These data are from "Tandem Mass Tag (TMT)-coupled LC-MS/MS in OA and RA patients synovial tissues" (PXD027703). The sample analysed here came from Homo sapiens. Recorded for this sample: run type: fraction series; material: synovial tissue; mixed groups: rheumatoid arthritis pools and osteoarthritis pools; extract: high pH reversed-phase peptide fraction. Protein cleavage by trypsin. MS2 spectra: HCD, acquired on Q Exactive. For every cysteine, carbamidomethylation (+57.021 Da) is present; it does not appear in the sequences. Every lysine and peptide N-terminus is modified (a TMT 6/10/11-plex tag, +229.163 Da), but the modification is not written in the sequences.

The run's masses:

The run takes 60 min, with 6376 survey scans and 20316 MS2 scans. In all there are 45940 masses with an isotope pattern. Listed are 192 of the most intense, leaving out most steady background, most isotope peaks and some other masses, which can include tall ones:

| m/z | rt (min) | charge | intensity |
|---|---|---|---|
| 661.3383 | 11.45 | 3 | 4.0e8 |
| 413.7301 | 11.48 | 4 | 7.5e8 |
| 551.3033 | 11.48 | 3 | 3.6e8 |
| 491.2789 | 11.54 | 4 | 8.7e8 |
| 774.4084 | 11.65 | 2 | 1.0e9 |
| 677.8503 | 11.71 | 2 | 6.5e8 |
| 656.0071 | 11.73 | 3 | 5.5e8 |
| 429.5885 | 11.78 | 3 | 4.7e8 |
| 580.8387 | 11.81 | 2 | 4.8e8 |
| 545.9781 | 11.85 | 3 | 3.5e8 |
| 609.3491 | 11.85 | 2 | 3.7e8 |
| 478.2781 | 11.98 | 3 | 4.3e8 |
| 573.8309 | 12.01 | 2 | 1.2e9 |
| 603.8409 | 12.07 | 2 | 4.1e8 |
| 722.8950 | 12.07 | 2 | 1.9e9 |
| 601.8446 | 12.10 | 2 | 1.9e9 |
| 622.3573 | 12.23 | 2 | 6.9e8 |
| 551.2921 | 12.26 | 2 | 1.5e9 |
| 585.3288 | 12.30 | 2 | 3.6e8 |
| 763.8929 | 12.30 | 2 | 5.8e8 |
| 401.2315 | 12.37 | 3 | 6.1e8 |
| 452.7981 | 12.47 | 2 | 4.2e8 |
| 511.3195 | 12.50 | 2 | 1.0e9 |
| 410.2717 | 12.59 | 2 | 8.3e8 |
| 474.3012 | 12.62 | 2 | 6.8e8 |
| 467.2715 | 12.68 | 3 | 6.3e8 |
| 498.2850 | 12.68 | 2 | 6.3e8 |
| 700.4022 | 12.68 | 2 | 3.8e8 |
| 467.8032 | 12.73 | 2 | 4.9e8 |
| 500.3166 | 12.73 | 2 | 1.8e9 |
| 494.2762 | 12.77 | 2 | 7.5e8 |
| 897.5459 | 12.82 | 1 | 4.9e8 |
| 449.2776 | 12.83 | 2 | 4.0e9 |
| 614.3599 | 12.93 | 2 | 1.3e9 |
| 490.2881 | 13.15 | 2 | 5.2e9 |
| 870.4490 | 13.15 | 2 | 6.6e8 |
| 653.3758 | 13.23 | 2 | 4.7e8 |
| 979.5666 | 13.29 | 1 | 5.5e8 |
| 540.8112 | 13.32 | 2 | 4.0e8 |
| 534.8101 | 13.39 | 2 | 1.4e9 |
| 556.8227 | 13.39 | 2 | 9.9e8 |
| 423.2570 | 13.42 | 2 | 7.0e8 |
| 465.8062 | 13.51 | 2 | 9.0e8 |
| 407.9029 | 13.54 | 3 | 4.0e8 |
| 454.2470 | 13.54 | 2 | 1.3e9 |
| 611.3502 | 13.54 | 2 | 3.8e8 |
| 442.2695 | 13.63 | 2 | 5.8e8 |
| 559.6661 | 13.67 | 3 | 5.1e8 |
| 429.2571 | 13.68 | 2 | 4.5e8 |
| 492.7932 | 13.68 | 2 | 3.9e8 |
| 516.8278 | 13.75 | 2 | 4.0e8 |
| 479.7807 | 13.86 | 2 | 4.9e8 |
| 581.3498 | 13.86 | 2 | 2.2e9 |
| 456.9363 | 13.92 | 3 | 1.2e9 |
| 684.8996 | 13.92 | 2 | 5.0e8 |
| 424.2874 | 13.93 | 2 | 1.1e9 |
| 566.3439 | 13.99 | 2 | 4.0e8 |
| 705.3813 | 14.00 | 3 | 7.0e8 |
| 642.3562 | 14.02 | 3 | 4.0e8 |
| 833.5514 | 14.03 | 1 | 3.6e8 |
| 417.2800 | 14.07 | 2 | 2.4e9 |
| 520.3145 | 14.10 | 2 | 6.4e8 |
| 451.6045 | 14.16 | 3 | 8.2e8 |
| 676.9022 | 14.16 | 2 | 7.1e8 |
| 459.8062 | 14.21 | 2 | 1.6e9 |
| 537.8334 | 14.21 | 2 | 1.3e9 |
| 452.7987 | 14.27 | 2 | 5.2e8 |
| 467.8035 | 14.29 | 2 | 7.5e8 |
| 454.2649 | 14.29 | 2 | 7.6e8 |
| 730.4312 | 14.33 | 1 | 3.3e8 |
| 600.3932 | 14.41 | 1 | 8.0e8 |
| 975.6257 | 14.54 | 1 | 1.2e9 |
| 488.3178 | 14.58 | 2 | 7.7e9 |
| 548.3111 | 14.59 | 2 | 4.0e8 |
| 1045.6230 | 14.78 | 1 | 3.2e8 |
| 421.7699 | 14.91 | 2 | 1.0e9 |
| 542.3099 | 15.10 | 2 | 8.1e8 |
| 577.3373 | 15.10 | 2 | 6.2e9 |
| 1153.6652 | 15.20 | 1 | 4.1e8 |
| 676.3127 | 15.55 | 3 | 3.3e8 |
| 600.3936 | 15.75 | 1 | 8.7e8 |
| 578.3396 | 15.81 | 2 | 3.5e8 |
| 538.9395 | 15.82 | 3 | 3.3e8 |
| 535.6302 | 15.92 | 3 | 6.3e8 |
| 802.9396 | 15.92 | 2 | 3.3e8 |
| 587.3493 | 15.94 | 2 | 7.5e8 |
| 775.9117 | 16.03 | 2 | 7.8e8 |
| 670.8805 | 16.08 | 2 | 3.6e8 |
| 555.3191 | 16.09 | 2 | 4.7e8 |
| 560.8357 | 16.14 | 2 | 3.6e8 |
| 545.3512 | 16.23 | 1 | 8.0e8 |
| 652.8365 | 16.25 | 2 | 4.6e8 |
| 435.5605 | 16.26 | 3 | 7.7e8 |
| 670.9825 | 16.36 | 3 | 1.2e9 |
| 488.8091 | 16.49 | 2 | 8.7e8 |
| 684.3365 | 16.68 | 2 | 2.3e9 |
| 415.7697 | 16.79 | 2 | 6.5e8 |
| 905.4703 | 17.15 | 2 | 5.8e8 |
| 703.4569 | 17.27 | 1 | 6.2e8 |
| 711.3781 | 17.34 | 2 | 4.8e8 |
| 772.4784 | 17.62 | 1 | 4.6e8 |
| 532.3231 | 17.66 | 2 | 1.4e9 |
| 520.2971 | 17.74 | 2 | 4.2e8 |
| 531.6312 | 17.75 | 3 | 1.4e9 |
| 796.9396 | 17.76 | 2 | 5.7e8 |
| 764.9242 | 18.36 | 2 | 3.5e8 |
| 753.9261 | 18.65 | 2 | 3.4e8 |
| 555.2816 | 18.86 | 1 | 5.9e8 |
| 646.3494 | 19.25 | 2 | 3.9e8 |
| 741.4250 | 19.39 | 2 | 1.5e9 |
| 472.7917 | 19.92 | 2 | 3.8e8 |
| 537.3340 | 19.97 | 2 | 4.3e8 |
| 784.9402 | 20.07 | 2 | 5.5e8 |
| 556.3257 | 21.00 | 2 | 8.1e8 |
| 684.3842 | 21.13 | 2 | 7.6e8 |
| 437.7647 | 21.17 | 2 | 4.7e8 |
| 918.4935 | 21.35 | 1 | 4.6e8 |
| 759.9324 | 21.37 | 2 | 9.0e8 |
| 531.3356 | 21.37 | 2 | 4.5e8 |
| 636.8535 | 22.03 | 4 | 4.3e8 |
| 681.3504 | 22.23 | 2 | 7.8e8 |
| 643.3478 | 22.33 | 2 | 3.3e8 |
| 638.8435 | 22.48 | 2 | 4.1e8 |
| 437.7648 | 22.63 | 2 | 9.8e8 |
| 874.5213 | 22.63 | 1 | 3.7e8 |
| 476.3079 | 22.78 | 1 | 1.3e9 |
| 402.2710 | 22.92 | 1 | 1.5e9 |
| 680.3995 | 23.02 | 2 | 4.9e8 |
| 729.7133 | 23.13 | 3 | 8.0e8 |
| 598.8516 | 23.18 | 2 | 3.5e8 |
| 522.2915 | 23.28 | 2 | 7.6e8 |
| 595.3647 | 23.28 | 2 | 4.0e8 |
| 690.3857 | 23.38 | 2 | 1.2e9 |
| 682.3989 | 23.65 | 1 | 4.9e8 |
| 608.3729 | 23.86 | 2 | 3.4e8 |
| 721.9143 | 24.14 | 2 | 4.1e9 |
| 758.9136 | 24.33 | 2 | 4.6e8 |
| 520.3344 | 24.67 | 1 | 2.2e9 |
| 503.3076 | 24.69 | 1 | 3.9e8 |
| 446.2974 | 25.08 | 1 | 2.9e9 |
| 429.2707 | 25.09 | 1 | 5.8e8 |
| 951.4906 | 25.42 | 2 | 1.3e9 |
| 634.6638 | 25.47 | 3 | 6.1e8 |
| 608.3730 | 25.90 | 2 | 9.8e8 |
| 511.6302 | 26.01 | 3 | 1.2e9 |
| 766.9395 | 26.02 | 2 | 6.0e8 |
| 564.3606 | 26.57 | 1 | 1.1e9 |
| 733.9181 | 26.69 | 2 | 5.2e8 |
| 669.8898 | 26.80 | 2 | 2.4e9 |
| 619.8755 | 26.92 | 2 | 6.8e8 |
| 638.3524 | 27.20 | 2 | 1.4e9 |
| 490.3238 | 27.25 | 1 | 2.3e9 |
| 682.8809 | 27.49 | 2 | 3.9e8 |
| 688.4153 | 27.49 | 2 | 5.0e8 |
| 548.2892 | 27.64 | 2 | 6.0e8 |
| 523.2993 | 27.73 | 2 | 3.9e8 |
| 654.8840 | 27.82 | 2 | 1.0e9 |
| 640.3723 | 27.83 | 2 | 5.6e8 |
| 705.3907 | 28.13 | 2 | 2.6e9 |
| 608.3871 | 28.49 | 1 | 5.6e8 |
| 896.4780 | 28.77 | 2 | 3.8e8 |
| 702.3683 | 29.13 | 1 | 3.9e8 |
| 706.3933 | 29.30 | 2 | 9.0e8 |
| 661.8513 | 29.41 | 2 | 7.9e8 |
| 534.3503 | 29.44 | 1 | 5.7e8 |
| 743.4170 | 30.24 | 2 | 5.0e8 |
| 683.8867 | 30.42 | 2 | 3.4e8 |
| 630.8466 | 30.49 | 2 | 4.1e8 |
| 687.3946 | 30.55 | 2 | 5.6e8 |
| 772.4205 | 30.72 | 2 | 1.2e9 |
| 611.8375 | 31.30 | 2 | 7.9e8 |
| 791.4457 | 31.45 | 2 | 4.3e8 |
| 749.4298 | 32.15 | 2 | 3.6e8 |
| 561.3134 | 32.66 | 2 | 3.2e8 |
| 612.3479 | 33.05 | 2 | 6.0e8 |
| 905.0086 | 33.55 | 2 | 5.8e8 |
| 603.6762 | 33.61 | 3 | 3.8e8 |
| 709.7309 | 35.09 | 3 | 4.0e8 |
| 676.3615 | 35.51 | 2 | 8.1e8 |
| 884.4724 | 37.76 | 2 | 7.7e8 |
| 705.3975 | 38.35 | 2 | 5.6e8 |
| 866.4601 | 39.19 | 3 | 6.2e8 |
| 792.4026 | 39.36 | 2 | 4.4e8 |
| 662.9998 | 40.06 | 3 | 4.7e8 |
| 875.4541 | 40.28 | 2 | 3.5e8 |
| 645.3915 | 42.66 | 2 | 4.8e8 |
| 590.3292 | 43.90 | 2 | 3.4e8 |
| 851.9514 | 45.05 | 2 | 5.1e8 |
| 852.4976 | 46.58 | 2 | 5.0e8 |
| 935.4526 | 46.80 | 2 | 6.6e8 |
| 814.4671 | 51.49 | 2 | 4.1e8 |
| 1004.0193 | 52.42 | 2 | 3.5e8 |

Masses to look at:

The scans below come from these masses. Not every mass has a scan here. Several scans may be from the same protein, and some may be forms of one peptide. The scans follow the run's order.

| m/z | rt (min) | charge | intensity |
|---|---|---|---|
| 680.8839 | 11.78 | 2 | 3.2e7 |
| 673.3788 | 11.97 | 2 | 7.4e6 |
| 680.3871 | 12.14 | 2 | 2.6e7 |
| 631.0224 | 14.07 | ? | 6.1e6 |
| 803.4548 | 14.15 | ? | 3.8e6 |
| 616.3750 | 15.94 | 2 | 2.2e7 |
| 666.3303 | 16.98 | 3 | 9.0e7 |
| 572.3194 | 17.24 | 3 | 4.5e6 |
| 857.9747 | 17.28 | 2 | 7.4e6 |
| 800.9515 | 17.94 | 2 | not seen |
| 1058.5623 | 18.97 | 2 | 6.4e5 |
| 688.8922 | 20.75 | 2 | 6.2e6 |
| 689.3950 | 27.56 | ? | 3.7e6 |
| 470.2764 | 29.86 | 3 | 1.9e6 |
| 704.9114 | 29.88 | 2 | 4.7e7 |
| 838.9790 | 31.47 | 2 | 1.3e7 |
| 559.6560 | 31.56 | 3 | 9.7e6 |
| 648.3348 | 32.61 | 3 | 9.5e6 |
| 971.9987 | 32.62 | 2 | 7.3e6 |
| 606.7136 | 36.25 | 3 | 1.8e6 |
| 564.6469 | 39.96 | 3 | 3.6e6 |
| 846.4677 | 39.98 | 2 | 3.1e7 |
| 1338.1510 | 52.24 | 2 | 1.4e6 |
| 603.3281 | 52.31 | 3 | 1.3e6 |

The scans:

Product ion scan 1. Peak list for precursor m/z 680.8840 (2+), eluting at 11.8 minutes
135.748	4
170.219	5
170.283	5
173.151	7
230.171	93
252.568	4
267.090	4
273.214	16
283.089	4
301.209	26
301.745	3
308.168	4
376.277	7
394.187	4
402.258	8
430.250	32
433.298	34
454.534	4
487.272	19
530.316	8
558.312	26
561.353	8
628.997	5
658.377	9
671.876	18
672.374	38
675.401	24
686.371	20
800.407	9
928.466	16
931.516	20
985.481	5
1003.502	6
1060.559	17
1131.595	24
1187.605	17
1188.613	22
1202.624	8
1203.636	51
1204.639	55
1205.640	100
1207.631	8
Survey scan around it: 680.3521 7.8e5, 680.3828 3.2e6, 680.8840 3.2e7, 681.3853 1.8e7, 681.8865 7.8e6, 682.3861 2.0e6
Interpretation: AEGAQNQGK
Conf.: 99%
Alternative assignments: none in contention
From: Ribosome-binding protein 1 (RRBP1, Q9P2E9)
Marked peaks: 376.277 [y1], 433.298 [y2], 561.353 [y3], 675.401 [y4], 931.516 [y7], 1060.559 [y8], 301.209 [b1], 430.250 [b2], 487.272 [b3], 558.312 [b4], 686.371 [b5], 800.407 [b6], 928.466 [b7], 985.481 [b8], 658.377 [y4-17], 273.214 [a1], 402.258 [a2], 530.316 [a4], 671.876 [precursor-18^2], 672.374 [precursor-17^2], 230.171 [intact tag]

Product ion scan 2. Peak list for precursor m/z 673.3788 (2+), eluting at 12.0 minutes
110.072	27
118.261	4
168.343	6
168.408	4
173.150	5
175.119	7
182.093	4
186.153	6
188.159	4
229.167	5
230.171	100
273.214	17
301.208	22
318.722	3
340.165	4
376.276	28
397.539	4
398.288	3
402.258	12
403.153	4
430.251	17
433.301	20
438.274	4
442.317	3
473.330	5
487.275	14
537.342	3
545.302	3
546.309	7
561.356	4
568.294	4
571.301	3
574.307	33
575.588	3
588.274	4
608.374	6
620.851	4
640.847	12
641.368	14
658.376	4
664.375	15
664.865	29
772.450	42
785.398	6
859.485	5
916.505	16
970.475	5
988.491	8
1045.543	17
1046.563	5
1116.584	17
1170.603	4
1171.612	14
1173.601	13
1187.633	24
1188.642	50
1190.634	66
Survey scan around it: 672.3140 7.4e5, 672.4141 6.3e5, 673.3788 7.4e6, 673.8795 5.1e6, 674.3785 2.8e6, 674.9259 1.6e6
Interpretation: AEGSPNQGK
Conf.: 99%
Alternative assignments: none in contention
From: Ribosome-binding protein 1 (RRBP1, Q9P2E9)
Marked peaks: 376.276 [y1], 433.301 [y2], 561.356 [y3], 772.450 [y5], 859.485 [y6], 916.505 [y7], 1045.543 [y8], 301.208 [b1], 430.251 [b2], 487.275 [b3], 574.307 [b4], 785.398 [b6], 970.475 [b8], 658.376 [y4-17], 273.214 [a1], 402.258 [a2], 546.309 [a4], 664.375 [precursor-18^2], 664.865 [precursor-17^2], 230.171 [intact tag]

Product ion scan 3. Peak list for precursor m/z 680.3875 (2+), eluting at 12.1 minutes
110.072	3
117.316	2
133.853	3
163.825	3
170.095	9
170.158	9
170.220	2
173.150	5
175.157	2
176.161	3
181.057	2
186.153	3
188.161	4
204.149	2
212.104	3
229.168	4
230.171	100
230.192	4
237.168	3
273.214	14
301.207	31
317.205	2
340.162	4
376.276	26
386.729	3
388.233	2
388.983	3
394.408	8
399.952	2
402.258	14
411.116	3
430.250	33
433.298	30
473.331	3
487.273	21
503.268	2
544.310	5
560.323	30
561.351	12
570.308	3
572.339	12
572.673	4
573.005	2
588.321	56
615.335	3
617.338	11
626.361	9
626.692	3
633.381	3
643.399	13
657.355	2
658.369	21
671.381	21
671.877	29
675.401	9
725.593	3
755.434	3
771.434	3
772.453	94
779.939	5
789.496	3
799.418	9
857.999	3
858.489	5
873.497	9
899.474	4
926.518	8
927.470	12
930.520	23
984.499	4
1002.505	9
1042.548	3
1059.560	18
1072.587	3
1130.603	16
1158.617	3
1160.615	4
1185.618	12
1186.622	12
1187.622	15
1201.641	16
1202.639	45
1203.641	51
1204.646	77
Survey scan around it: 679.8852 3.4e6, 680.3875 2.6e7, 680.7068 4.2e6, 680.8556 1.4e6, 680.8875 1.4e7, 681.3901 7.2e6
Interpretation: AEGTPNQGK
Conf.: 99%
Alternative assignments: none in contention
From: Ribosome-binding protein 1 (RRBP1, Q9P2E9)
Marked peaks: 376.276 [y1], 433.298 [y2], 561.351 [y3], 675.401 [y4], 772.453 [y5], 386.729 [y5^2], 873.497 [y6], 930.520 [y7], 1059.560 [y8], 301.207 [b1], 430.250 [b2], 487.273 [b3], 588.321 [b4], 799.418 [b6], 927.470 [b7], 984.499 [b8], 658.369 [y4-17], 755.434 [y5-17], 1042.548 [y8-17], 570.308 [b4-18], 273.214 [a1], 402.258 [a2], 560.323 [a4], 899.474 [a7], 671.381 [precursor-18^2], 671.877 [precursor-17^2], 212.104 [internal PN], 340.162 [internal PNQ], 230.171 [intact tag]

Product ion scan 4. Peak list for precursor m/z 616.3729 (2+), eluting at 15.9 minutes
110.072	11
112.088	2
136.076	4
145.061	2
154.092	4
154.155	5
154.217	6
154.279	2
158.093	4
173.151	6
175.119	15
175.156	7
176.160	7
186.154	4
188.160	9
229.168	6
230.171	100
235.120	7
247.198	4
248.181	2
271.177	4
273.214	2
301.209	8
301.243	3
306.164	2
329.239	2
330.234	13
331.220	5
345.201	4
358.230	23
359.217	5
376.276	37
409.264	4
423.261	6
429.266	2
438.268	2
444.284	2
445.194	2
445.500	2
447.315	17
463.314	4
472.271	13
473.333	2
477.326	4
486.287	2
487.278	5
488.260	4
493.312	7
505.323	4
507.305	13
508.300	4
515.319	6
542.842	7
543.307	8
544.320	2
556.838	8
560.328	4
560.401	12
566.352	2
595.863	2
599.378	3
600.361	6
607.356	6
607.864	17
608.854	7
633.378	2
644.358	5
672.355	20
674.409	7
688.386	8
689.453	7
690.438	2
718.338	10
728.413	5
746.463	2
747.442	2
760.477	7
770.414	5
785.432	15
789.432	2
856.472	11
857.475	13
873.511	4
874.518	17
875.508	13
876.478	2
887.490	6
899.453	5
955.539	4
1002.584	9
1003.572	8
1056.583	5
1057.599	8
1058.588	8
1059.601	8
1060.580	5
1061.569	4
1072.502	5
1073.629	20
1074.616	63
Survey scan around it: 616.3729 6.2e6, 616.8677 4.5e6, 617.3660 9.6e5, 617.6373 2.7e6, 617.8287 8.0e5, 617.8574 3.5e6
Interpretation: QNAELAK
Conf.: 90%
Alternative assignments: none in contention
From: Ribosome-binding protein 1 (RRBP1, Q9P2E9)
Marked peaks: 376.276 [y1], 447.315 [y2], 560.401 [y3], 689.453 [y4], 760.477 [y5], 874.518 [y6], 358.230 [b1], 472.271 [b2], 543.307 [b3], 672.355 [b4], 785.432 [b5], 856.472 [b6], 330.234 [a1], 444.284 [a2], 515.319 [a3], 644.358 [a4], 607.864 [precursor-17^2], 230.171 [intact tag], 857.475 [b6 M+1]

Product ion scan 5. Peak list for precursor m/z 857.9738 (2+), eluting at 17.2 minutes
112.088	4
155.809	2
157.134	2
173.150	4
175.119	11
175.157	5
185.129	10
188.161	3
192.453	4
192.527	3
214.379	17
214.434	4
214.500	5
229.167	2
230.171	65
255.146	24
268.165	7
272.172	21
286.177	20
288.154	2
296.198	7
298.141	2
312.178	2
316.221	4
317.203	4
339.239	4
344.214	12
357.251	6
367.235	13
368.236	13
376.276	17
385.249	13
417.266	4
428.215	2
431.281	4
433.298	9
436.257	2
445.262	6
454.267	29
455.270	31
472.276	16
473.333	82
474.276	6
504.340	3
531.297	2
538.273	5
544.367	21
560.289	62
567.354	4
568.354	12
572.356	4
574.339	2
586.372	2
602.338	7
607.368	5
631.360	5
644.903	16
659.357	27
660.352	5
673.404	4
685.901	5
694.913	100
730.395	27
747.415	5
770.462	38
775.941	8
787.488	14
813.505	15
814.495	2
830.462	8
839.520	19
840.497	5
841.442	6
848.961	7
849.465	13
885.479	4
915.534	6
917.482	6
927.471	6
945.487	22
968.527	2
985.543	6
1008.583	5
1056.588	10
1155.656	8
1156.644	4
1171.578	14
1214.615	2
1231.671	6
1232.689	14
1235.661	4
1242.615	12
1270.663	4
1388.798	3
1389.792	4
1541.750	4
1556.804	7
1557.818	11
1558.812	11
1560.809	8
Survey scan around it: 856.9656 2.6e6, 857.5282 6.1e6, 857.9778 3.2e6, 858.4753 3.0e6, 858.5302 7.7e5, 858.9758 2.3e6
Interpretation: NTDVAQSPEAPK
Conf.: 99%
Alternative assignments: none in contention
From: Ribosome-binding protein 1 (RRBP1, Q9P2E9)
Marked peaks: 376.276 [y1], 473.333 [y2], 544.367 [y3], 673.404 [y4], 770.462 [y5], 985.543 [y7], 1056.588 [y8], 1155.656 [y9], 344.214 [b1], 445.262 [b2], 560.289 [b3], 659.357 [b4], 730.395 [b5], 945.487 [b7], 1171.578 [b9], 1242.615 [b10], 968.527 [y7-17], 927.471 [b7-18], 316.221 [a1], 417.266 [a2], 631.360 [a4], 1214.615 [a10], 848.961 [precursor-18^2], 849.465 [precursor-17^2], 298.141 [internal PEA], 230.171 [intact tag]

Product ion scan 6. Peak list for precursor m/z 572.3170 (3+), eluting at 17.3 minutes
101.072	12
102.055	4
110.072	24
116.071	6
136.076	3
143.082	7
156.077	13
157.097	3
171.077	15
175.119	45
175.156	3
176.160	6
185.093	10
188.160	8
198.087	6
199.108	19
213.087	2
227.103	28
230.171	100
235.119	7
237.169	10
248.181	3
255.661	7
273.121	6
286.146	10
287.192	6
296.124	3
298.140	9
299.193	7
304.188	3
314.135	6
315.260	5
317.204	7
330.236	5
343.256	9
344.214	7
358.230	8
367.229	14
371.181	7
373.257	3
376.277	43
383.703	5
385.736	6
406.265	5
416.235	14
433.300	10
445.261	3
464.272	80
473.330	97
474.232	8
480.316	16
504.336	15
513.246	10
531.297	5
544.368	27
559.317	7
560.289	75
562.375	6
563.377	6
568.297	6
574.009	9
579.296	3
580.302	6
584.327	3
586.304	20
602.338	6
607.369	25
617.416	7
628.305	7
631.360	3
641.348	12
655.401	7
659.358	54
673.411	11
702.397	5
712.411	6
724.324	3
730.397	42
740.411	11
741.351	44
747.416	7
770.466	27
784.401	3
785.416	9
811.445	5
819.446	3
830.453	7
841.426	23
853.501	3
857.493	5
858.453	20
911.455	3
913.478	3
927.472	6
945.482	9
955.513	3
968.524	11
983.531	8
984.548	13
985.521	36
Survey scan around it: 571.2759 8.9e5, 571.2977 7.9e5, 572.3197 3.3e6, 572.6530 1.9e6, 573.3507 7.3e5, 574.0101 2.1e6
The same neutral mass as scan 5, at another charge and at about the same time. The peaks in common include that scan's b4, b5, b7, y1, y2, y3, y4 and y5.
Interpretation: NTDVAQSPEAPK
Conf.: 99%
Alternative assignments: none in contention
From: Ribosome-binding protein 1 (RRBP1, Q9P2E9)
Marked peaks: 376.277 [y1], 473.330 [y2], 237.169 [y2^2], 544.368 [y3], 673.411 [y4], 770.466 [y5], 385.736 [y5^2], 857.493 [y6], 344.214 [b1], 445.261 [b2], 560.289 [b3], 659.358 [b4], 730.397 [b5], 858.453 [b6], 945.482 [b7], 655.401 [y4-18], 968.524 [y7-17], 641.348 [b4-18], 841.426 [b6-17], 927.472 [b7-18], 631.360 [a4], 702.397 [a5], 296.124 [internal SPE-18], 298.140 [internal PEA], 314.135 [internal SPE], 101.072 [Imm-Q], 102.055 [Imm-E], 230.171 [intact tag]

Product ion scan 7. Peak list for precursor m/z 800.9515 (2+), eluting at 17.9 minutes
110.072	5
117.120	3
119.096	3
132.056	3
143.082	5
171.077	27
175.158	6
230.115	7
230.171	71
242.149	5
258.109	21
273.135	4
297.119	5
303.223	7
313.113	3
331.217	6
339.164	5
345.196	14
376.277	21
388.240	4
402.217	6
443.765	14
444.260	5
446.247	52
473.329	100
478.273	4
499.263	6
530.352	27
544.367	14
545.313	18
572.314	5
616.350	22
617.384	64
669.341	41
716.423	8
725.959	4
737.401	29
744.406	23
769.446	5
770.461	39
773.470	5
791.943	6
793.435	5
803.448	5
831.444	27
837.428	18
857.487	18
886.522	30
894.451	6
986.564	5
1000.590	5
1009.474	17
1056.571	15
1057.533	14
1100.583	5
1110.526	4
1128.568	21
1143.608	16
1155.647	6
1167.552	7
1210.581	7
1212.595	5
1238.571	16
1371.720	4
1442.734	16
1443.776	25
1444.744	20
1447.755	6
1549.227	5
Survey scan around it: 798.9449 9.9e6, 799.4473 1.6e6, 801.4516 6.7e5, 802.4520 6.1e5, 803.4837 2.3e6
Against scan 6, the neutral mass is about 114.04 Da lighter. Shared peaks include scan 6's y1, y2, y3, y5 and y6. Shifted by that mass: scan 6's b2 to 331.217 (b1 here), b3 to 446.247 (b2 here), b4 to 545.313 (b3 here), b5 to 616.350 (b4 here), b6 to 744.406 (b5 here).
Interpretation: TDVAQSPEAPK
Conf.: 99%
Alternative assignments: none in contention
From: Ribosome-binding protein 1 (RRBP1, Q9P2E9)
Marked peaks: 376.277 [y1], 473.329 [y2], 544.367 [y3], 770.461 [y5], 857.487 [y6], 1056.571 [y8], 1155.647 [y9], 331.217 [b1], 446.247 [b2], 545.313 [b3], 616.350 [b4], 744.406 [b5], 831.444 [b6], 1057.533 [b8], 1128.568 [b9], 303.223 [a1], 803.448 [a6], 1100.583 [a9], 791.943 [precursor-18^2], 230.171 [intact tag]

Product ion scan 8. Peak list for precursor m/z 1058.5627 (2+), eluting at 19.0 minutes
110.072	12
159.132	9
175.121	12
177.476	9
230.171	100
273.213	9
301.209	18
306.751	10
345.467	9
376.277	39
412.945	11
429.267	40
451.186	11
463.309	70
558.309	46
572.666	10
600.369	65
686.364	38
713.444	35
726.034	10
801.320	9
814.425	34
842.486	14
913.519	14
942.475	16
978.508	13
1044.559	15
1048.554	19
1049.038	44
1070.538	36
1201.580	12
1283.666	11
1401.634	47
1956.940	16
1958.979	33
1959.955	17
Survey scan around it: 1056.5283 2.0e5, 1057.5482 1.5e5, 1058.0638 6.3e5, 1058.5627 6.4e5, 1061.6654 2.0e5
Interpretation: AQEQQQQMAELHSK picked at isotope +2
Conf.: 99%
Alternative assignments: none in contention
From: Ribosome-binding protein 1 (RRBP1, Q9P2E9)
Marked peaks: 376.277 [y1], 463.309 [y2], 600.369 [y3], 713.444 [y4], 842.486 [y5], 913.519 [y6], 1044.559 [y7], 301.209 [b1], 429.267 [b2], 558.309 [b3], 686.364 [b4], 814.425 [b5], 942.475 [b6], 1070.538 [b7], 1201.580 [b8], 1283.666 [y9-17], 273.213 [a1], 1048.554 [precursor-18^2], 1049.038 [precursor-17^2], 110.072 [Imm-H], 230.171 [intact tag]

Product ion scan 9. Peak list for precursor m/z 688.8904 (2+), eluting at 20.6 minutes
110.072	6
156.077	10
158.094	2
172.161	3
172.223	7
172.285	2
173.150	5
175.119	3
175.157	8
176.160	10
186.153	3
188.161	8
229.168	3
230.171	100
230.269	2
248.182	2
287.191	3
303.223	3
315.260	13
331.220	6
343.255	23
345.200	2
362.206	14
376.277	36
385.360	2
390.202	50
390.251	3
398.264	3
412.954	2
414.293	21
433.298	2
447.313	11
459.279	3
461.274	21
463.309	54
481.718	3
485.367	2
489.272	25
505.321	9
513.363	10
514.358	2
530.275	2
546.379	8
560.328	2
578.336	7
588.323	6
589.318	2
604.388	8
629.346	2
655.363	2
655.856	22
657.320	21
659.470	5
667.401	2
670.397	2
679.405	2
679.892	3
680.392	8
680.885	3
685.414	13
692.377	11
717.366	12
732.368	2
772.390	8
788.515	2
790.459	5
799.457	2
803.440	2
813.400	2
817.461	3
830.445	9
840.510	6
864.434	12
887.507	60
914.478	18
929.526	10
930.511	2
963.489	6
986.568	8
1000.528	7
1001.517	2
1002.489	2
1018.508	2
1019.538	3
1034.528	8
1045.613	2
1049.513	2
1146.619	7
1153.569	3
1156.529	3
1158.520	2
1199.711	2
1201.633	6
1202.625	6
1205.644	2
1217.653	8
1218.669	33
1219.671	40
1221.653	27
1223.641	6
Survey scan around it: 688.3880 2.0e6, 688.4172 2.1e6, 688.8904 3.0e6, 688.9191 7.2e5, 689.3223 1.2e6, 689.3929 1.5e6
Interpretation: LAVGDNN[Deamidated]SK
Conf.: 99%
Alternative assignments: none in contention
From: Ras GTPase-activating-like protein IQGAP1 (IQGAP1, P46940)
Marked peaks: 376.277 [y1], 463.309 [y2], 578.336 [y3], 692.377 [y4], 864.434 [y6], 963.489 [y7], 1034.528 [y8], 343.255 [b1], 414.293 [b2], 513.363 [b3], 685.414 [b5], 799.457 [b6], 914.478 [b7], 1001.517 [b8], 560.328 [y3-18], 667.401 [b5-18], 315.260 [a1], 485.367 [a3], 679.892 [precursor-18^2], 680.392 [precursor-17^2], 230.171 [intact tag]

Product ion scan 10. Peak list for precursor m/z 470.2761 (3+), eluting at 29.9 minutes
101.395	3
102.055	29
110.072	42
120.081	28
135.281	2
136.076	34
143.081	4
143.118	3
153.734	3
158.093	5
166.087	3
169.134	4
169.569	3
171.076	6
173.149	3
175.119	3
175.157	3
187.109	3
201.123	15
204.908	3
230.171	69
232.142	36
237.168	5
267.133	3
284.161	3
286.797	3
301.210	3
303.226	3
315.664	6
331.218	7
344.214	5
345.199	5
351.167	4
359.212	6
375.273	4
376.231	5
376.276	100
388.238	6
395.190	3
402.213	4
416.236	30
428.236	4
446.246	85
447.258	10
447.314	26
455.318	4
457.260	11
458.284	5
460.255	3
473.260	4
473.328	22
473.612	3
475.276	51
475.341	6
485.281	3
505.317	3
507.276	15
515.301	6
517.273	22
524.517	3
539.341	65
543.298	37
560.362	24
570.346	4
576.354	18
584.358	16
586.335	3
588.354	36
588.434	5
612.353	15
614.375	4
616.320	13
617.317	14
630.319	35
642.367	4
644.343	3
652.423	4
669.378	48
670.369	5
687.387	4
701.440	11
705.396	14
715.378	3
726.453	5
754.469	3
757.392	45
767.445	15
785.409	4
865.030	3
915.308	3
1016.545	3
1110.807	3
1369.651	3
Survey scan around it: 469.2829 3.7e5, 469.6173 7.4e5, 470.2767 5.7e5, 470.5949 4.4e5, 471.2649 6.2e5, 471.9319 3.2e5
Interpretation: TDPVDIYK
Conf.: 99%
Alternative assignments: none in contention
From: Ras GTPase-activating-like protein IQGAP1 (IQGAP1, P46940)
Marked peaks: 376.276 [y1], 539.341 [y2], 652.423 [y3], 767.445 [y4], 331.218 [b1], 446.246 [b2], 543.298 [b3], 642.367 [b4], 757.392 [b5], 428.236 [b2-18], 303.226 [a1], 515.301 [a3], 614.375 [a4], 136.076 [Imm-Y], 230.171 [intact tag]
Probable co-eluting peptide: ASSLIEEAK/3 at m/z 469.28, with 388.238 [b2], 447.314 [y2], 475.276 [b3], 576.354 [y3], 588.354 [b4], 701.440 [b5], 705.396 [y4]

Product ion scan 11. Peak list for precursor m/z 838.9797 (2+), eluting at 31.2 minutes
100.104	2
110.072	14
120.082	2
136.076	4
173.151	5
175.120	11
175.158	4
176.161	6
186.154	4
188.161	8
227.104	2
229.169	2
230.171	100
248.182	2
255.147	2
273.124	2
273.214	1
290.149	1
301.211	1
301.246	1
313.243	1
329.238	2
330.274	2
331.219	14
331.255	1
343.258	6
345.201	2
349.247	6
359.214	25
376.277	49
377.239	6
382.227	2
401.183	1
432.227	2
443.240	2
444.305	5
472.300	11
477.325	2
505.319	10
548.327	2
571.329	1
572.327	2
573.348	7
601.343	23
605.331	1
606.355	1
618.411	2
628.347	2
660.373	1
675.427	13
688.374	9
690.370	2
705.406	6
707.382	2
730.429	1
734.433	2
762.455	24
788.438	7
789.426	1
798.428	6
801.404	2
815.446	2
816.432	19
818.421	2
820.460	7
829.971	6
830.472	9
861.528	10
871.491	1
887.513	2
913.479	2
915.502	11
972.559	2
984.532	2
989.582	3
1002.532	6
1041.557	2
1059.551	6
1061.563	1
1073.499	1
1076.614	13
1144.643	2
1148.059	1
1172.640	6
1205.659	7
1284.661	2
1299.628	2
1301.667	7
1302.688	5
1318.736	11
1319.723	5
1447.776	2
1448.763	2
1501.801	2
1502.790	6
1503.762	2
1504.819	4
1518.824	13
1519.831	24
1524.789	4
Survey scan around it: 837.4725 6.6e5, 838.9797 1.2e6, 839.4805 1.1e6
Interpretation: ELESQVSGLEK
Conf.: 99%
Alternative assignments: none in contention
From: Ribosome-binding protein 1 (RRBP1, Q9P2E9)
Marked peaks: 376.277 [y1], 505.319 [y2], 618.411 [y3], 675.427 [y4], 762.455 [y5], 861.528 [y6], 989.582 [y7], 1076.614 [y8], 1205.659 [y9], 1318.736 [y10], 359.214 [b1], 472.300 [b2], 601.343 [b3], 688.374 [b4], 816.432 [b5], 915.502 [b6], 1002.532 [b7], 1059.551 [b8], 1172.640 [b9], 1301.667 [b10], 972.559 [y7-17], 798.428 [b5-18], 984.532 [b7-18], 1041.557 [b8-18], 1284.661 [b10-17], 331.219 [a1], 444.305 [a2], 573.348 [a3], 660.373 [a4], 788.438 [a5], 1144.643 [a9], 829.971 [precursor-18^2], 830.472 [precursor-17^2], 230.171 [intact tag]

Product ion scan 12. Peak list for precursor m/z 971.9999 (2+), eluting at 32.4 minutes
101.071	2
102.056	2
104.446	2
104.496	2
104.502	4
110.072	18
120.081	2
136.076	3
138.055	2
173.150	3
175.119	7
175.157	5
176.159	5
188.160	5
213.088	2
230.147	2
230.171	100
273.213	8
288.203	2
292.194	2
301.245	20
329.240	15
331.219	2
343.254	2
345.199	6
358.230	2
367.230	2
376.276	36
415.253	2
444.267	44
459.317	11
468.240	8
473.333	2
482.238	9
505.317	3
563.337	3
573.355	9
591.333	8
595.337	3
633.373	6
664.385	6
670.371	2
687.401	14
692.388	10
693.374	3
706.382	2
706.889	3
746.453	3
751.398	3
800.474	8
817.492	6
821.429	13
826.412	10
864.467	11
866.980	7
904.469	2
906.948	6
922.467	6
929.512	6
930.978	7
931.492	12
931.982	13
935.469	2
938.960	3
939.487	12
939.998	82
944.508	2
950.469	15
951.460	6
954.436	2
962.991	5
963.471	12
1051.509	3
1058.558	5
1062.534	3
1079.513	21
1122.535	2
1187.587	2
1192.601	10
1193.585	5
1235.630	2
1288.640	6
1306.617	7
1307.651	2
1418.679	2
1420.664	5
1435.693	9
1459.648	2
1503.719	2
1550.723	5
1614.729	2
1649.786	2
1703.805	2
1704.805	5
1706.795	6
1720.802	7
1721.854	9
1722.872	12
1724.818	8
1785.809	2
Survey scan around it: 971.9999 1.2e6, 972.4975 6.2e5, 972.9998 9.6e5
Interpretation: VDFTEEEINNM[Oxidation]K
Conf.: 99%
Alternative assignments: none in contention
From: Ras GTPase-activating-like protein IQGAP1 (IQGAP1, P46940)
Marked peaks: 376.276 [y1], 751.398 [y4], 864.467 [y5], 1614.729 [y11], 329.240 [b1], 444.267 [b2], 591.333 [b3], 692.388 [b4], 821.429 [b5], 950.469 [b6], 1079.513 [b7], 1192.601 [b8], 1306.617 [b9], 1420.664 [b10], 459.317 [y2-64], 573.355 [y3-64], 687.401 [y4-64], 1288.640 [b9-18], 1503.719 [b11-64], 301.245 [a1], 563.337 [a3], 664.385 [a4], 939.998 [precursor-64^2], 962.991 [precursor-18^2], 963.471 [precursor-17^2], 102.056 [Imm-E], 120.081 [Imm-F], 230.171 [intact tag]

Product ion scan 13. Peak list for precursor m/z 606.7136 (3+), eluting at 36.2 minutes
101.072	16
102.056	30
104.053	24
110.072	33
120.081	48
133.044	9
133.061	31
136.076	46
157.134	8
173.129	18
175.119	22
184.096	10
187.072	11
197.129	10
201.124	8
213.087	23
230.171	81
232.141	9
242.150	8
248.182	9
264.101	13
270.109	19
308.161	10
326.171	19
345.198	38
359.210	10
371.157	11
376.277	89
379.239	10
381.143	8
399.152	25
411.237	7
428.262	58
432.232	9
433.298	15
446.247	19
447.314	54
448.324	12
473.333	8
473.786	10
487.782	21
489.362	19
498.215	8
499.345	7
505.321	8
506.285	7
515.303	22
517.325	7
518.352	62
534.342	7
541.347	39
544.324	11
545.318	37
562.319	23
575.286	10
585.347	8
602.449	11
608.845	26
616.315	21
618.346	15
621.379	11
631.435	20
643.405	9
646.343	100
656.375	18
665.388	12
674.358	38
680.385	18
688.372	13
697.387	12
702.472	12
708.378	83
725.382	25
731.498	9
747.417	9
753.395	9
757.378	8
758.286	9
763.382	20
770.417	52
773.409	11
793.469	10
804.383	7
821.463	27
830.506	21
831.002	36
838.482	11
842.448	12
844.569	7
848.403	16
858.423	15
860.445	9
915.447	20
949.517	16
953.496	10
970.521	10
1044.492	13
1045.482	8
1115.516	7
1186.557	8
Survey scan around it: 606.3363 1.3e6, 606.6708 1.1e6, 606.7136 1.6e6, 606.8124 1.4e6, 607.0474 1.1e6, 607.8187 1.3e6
Interpretation: EKEELELLK
Conf.: 90%
Alternative assignments: none in contention
From: Mitochondrial proton/calcium exchanger protein (LETM1, O95202)
Marked peaks: 376.277 [y1], 489.362 [y2], 602.449 [y3], 731.498 [y4], 844.569 [y5], 359.210 [b1], 487.782 [b4^2], 544.324 [b5^2], 608.845 [b6^2], 665.388 [b7^2], 656.375 [b7-18^2], 102.056 [Imm-E], 230.171 [intact tag]

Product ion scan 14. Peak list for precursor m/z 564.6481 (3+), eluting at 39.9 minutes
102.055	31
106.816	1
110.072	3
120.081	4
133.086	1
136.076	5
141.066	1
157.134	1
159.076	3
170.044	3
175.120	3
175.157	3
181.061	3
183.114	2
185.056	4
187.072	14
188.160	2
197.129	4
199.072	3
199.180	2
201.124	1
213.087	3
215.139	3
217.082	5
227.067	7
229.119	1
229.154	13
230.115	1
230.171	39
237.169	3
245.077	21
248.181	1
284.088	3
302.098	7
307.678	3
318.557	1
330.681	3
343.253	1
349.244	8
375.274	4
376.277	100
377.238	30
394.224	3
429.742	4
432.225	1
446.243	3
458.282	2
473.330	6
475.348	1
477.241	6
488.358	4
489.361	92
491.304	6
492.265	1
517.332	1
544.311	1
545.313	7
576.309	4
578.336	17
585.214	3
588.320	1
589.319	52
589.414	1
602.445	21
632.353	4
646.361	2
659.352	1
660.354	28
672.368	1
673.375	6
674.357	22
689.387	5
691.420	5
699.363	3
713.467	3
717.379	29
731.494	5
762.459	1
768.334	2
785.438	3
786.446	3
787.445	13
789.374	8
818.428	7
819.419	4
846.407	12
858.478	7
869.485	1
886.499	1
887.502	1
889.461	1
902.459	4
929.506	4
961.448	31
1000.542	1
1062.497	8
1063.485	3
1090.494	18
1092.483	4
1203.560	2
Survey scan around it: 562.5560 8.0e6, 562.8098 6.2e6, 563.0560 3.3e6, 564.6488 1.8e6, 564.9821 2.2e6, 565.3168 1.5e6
Interpretation: FPDAGEDELLK
Conf.: 99%
Alternative assignments: none in contention
From: Ras GTPase-activating-like protein IQGAP1 (IQGAP1, P46940)
Marked peaks: 376.277 [y1], 489.361 [y2], 602.445 [y3], 731.494 [y4], 377.238 [b1], 589.319 [b3], 660.354 [b4], 717.379 [b5], 961.448 [b7], 1090.494 [b8], 699.363 [b5-18], 349.244 [a1], 689.387 [a5], 1062.497 [a8], 159.076 [internal DA-28], 187.072 [internal DA], 213.087 [internal PD], 217.082 [internal ED-28], 227.067 [internal ED-18], 245.077 [internal ED], 284.088 [internal GED-18], 302.098 [internal GED], 585.214 [internal PDAGED], 102.055 [Imm-E], 120.081 [Imm-F], 230.171 [intact tag]
Probable co-eluting peptide: SEVELAAALSDK/3 at m/z 564.33, with 446.243 [b2], 491.304 [y2], 545.313 [b3], 578.336 [y3], 674.357 [b4], 691.420 [y4], 762.459 [y5], 787.445 [b5], 858.478 [b6]

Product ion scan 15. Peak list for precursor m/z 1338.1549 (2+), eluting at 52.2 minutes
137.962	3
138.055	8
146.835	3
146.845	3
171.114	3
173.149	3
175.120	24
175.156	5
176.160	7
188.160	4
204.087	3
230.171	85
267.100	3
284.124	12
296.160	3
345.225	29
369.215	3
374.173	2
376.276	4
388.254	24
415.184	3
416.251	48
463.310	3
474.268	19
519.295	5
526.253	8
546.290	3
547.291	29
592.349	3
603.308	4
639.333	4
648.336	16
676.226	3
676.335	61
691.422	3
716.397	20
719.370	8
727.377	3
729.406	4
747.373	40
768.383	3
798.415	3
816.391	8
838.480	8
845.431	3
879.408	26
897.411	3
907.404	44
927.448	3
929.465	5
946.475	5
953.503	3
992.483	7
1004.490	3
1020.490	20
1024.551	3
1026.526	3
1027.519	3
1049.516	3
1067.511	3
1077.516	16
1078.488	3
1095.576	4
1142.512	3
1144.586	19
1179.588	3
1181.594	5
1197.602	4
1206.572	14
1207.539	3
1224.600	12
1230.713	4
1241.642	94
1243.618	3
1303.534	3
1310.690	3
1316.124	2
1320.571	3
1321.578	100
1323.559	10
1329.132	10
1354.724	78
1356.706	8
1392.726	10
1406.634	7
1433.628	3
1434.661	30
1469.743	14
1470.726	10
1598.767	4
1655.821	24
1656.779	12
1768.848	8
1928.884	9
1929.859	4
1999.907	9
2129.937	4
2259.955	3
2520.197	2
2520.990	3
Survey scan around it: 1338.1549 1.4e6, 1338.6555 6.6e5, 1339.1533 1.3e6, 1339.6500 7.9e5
Interpretation: WMEACLGEDLPPTTELEEGLR
Conf.: 99%
Alternative assignments: none in contention
From: Ras GTPase-activating-like protein IQGAP1 (IQGAP1, P46940)
Marked peaks: 175.120 [y1], 345.225 [y3], 474.268 [y4], 603.308 [y5], 716.397 [y6], 845.431 [y7], 946.475 [y8], 1144.586 [y10], 1241.642 [y11], 1354.724 [y12], 1469.743 [y13], 1655.821 [y15], 416.251 [b1], 547.291 [b2], 676.335 [b3], 747.373 [b4], 907.404 [b5], 1020.490 [b6], 1077.516 [b7], 1321.578 [b9], 1434.661 [b10], 929.465 [y8-17], 1224.600 [y11-17], 388.254 [a1], 519.295 [a2], 648.336 [a3], 879.408 [a5], 1049.516 [a7], 1329.132 [precursor-18^2], 171.114 [internal LG], 296.160 [internal PPT], 415.184 [internal LGED], 526.253 [internal PPTTE], 639.333 [internal PPTTEL], 230.171 [intact tag]

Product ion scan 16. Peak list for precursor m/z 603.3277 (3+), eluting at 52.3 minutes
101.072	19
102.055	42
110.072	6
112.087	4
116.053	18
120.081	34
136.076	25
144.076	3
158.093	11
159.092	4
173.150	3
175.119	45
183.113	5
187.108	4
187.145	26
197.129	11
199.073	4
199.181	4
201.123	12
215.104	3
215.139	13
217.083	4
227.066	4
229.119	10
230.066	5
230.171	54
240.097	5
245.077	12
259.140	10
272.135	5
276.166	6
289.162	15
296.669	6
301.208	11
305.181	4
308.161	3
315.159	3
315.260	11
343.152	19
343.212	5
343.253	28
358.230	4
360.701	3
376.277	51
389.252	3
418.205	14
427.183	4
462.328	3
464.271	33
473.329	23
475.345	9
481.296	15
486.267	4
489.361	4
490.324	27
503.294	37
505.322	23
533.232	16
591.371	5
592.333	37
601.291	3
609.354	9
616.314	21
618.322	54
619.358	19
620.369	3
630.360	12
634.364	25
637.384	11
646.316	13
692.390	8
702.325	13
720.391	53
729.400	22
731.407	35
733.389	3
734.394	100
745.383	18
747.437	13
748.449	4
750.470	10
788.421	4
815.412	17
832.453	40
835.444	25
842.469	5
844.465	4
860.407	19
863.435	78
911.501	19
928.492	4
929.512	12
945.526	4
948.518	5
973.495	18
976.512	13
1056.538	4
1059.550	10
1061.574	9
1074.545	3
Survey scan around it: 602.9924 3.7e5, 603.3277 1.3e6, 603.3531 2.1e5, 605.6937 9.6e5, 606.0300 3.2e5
Interpretation: LFEDELTLDNLTR
Conf.: 99%
Alternative assignments: none in contention
From: Mitochondrial proton/calcium exchanger protein (LETM1, O95202)
Marked peaks: 175.119 [y1], 276.166 [y2], 389.252 [y3], 503.294 [y4], 618.322 [y5], 731.407 [y6], 832.453 [y7], 945.526 [y8], 343.253 [b1], 490.324 [b2], 619.358 [b3], 734.394 [b4], 863.435 [b5], 976.512 [b6], 158.093 [y1-17], 259.140 [y2-17], 486.267 [y4-17], 601.291 [y5-17], 464.271 [y8-18^2], 1059.550 [b7-18], 315.260 [a1], 462.328 [a2], 591.371 [a3], 835.444 [a5], 187.145 [internal LT-28], 197.129 [internal LT-18], 201.123 [internal LD-28], 215.139 [internal LT], 217.083 [internal ED-28], 227.066 [internal ED-18], 229.119 [internal LD], 245.077 [internal ED], 102.055 [Imm-E], 112.087 [Imm-R-17], 120.081 [Imm-F], 230.171 [intact tag]

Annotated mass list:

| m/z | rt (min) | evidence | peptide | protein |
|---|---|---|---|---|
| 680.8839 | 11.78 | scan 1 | AEGAQNQGK | RRBP1 |
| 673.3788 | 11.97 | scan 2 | AEGSPNQGK | RRBP1 |
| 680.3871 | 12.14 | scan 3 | AEGTPNQGK | RRBP1 |
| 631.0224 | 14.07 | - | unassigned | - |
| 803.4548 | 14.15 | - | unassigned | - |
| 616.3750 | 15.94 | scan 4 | QNAELAK | RRBP1 |
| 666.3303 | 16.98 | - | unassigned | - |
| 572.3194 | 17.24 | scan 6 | NTDVAQSPEAPK | RRBP1 |
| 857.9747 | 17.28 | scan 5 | NTDVAQSPEAPK | RRBP1 |
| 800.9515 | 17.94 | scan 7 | TDVAQSPEAPK | RRBP1 |
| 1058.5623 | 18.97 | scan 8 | AQEQQQQMAELHSK picked at isotope +2 | RRBP1 |
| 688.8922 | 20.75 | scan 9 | LAVGDNN[Deamidated]SK | IQGAP1 |
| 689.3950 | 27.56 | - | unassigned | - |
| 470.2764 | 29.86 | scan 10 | TDPVDIYK | IQGAP1 |
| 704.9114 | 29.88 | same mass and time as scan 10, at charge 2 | TDPVDIYK | IQGAP1 |
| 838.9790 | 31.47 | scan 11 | ELESQVSGLEK | RRBP1 |
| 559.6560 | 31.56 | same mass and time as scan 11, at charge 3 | ELESQVSGLEK | RRBP1 |
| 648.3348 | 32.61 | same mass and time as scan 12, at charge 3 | VDFTEEEINNM[Oxidation]K | IQGAP1 |
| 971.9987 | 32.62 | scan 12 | VDFTEEEINNM[Oxidation]K | IQGAP1 |
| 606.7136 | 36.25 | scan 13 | EKEELELLK | LETM1 |
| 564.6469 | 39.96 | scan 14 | FPDAGEDELLK | IQGAP1 |
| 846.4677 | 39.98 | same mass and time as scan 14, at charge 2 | FPDAGEDELLK | IQGAP1 |
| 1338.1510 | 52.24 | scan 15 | WMEACLGEDLPPTTELEEGLR | IQGAP1 |
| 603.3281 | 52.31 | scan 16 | LFEDELTLDNLTR | LETM1 |

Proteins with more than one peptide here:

- Scans 1, 2, 3, 4, 5, 6, 7, 8 and 11: 8 peptides of Ribosome-binding protein 1 (RRBP1, Q9P2E9). These scans cover residues 222-230, 262-270, 580-588, 609-620, 820-826, 908-921 and 991-1001 of its 1410 residues.
- Scans 9, 10, 12, 14 and 15: 5 peptides of Ras GTPase-activating-like protein IQGAP1 (IQGAP1, P46940). These scans cover residues 53-73, 175-186, 676-684, 1089-1096 and 1175-1185 of its 1657 residues.
- Scans 13 and 16: 2 peptides of Mitochondrial proton/calcium exchanger protein (LETM1, O95202). These scans cover residues 311-323 and 565-573 of its 739 residues.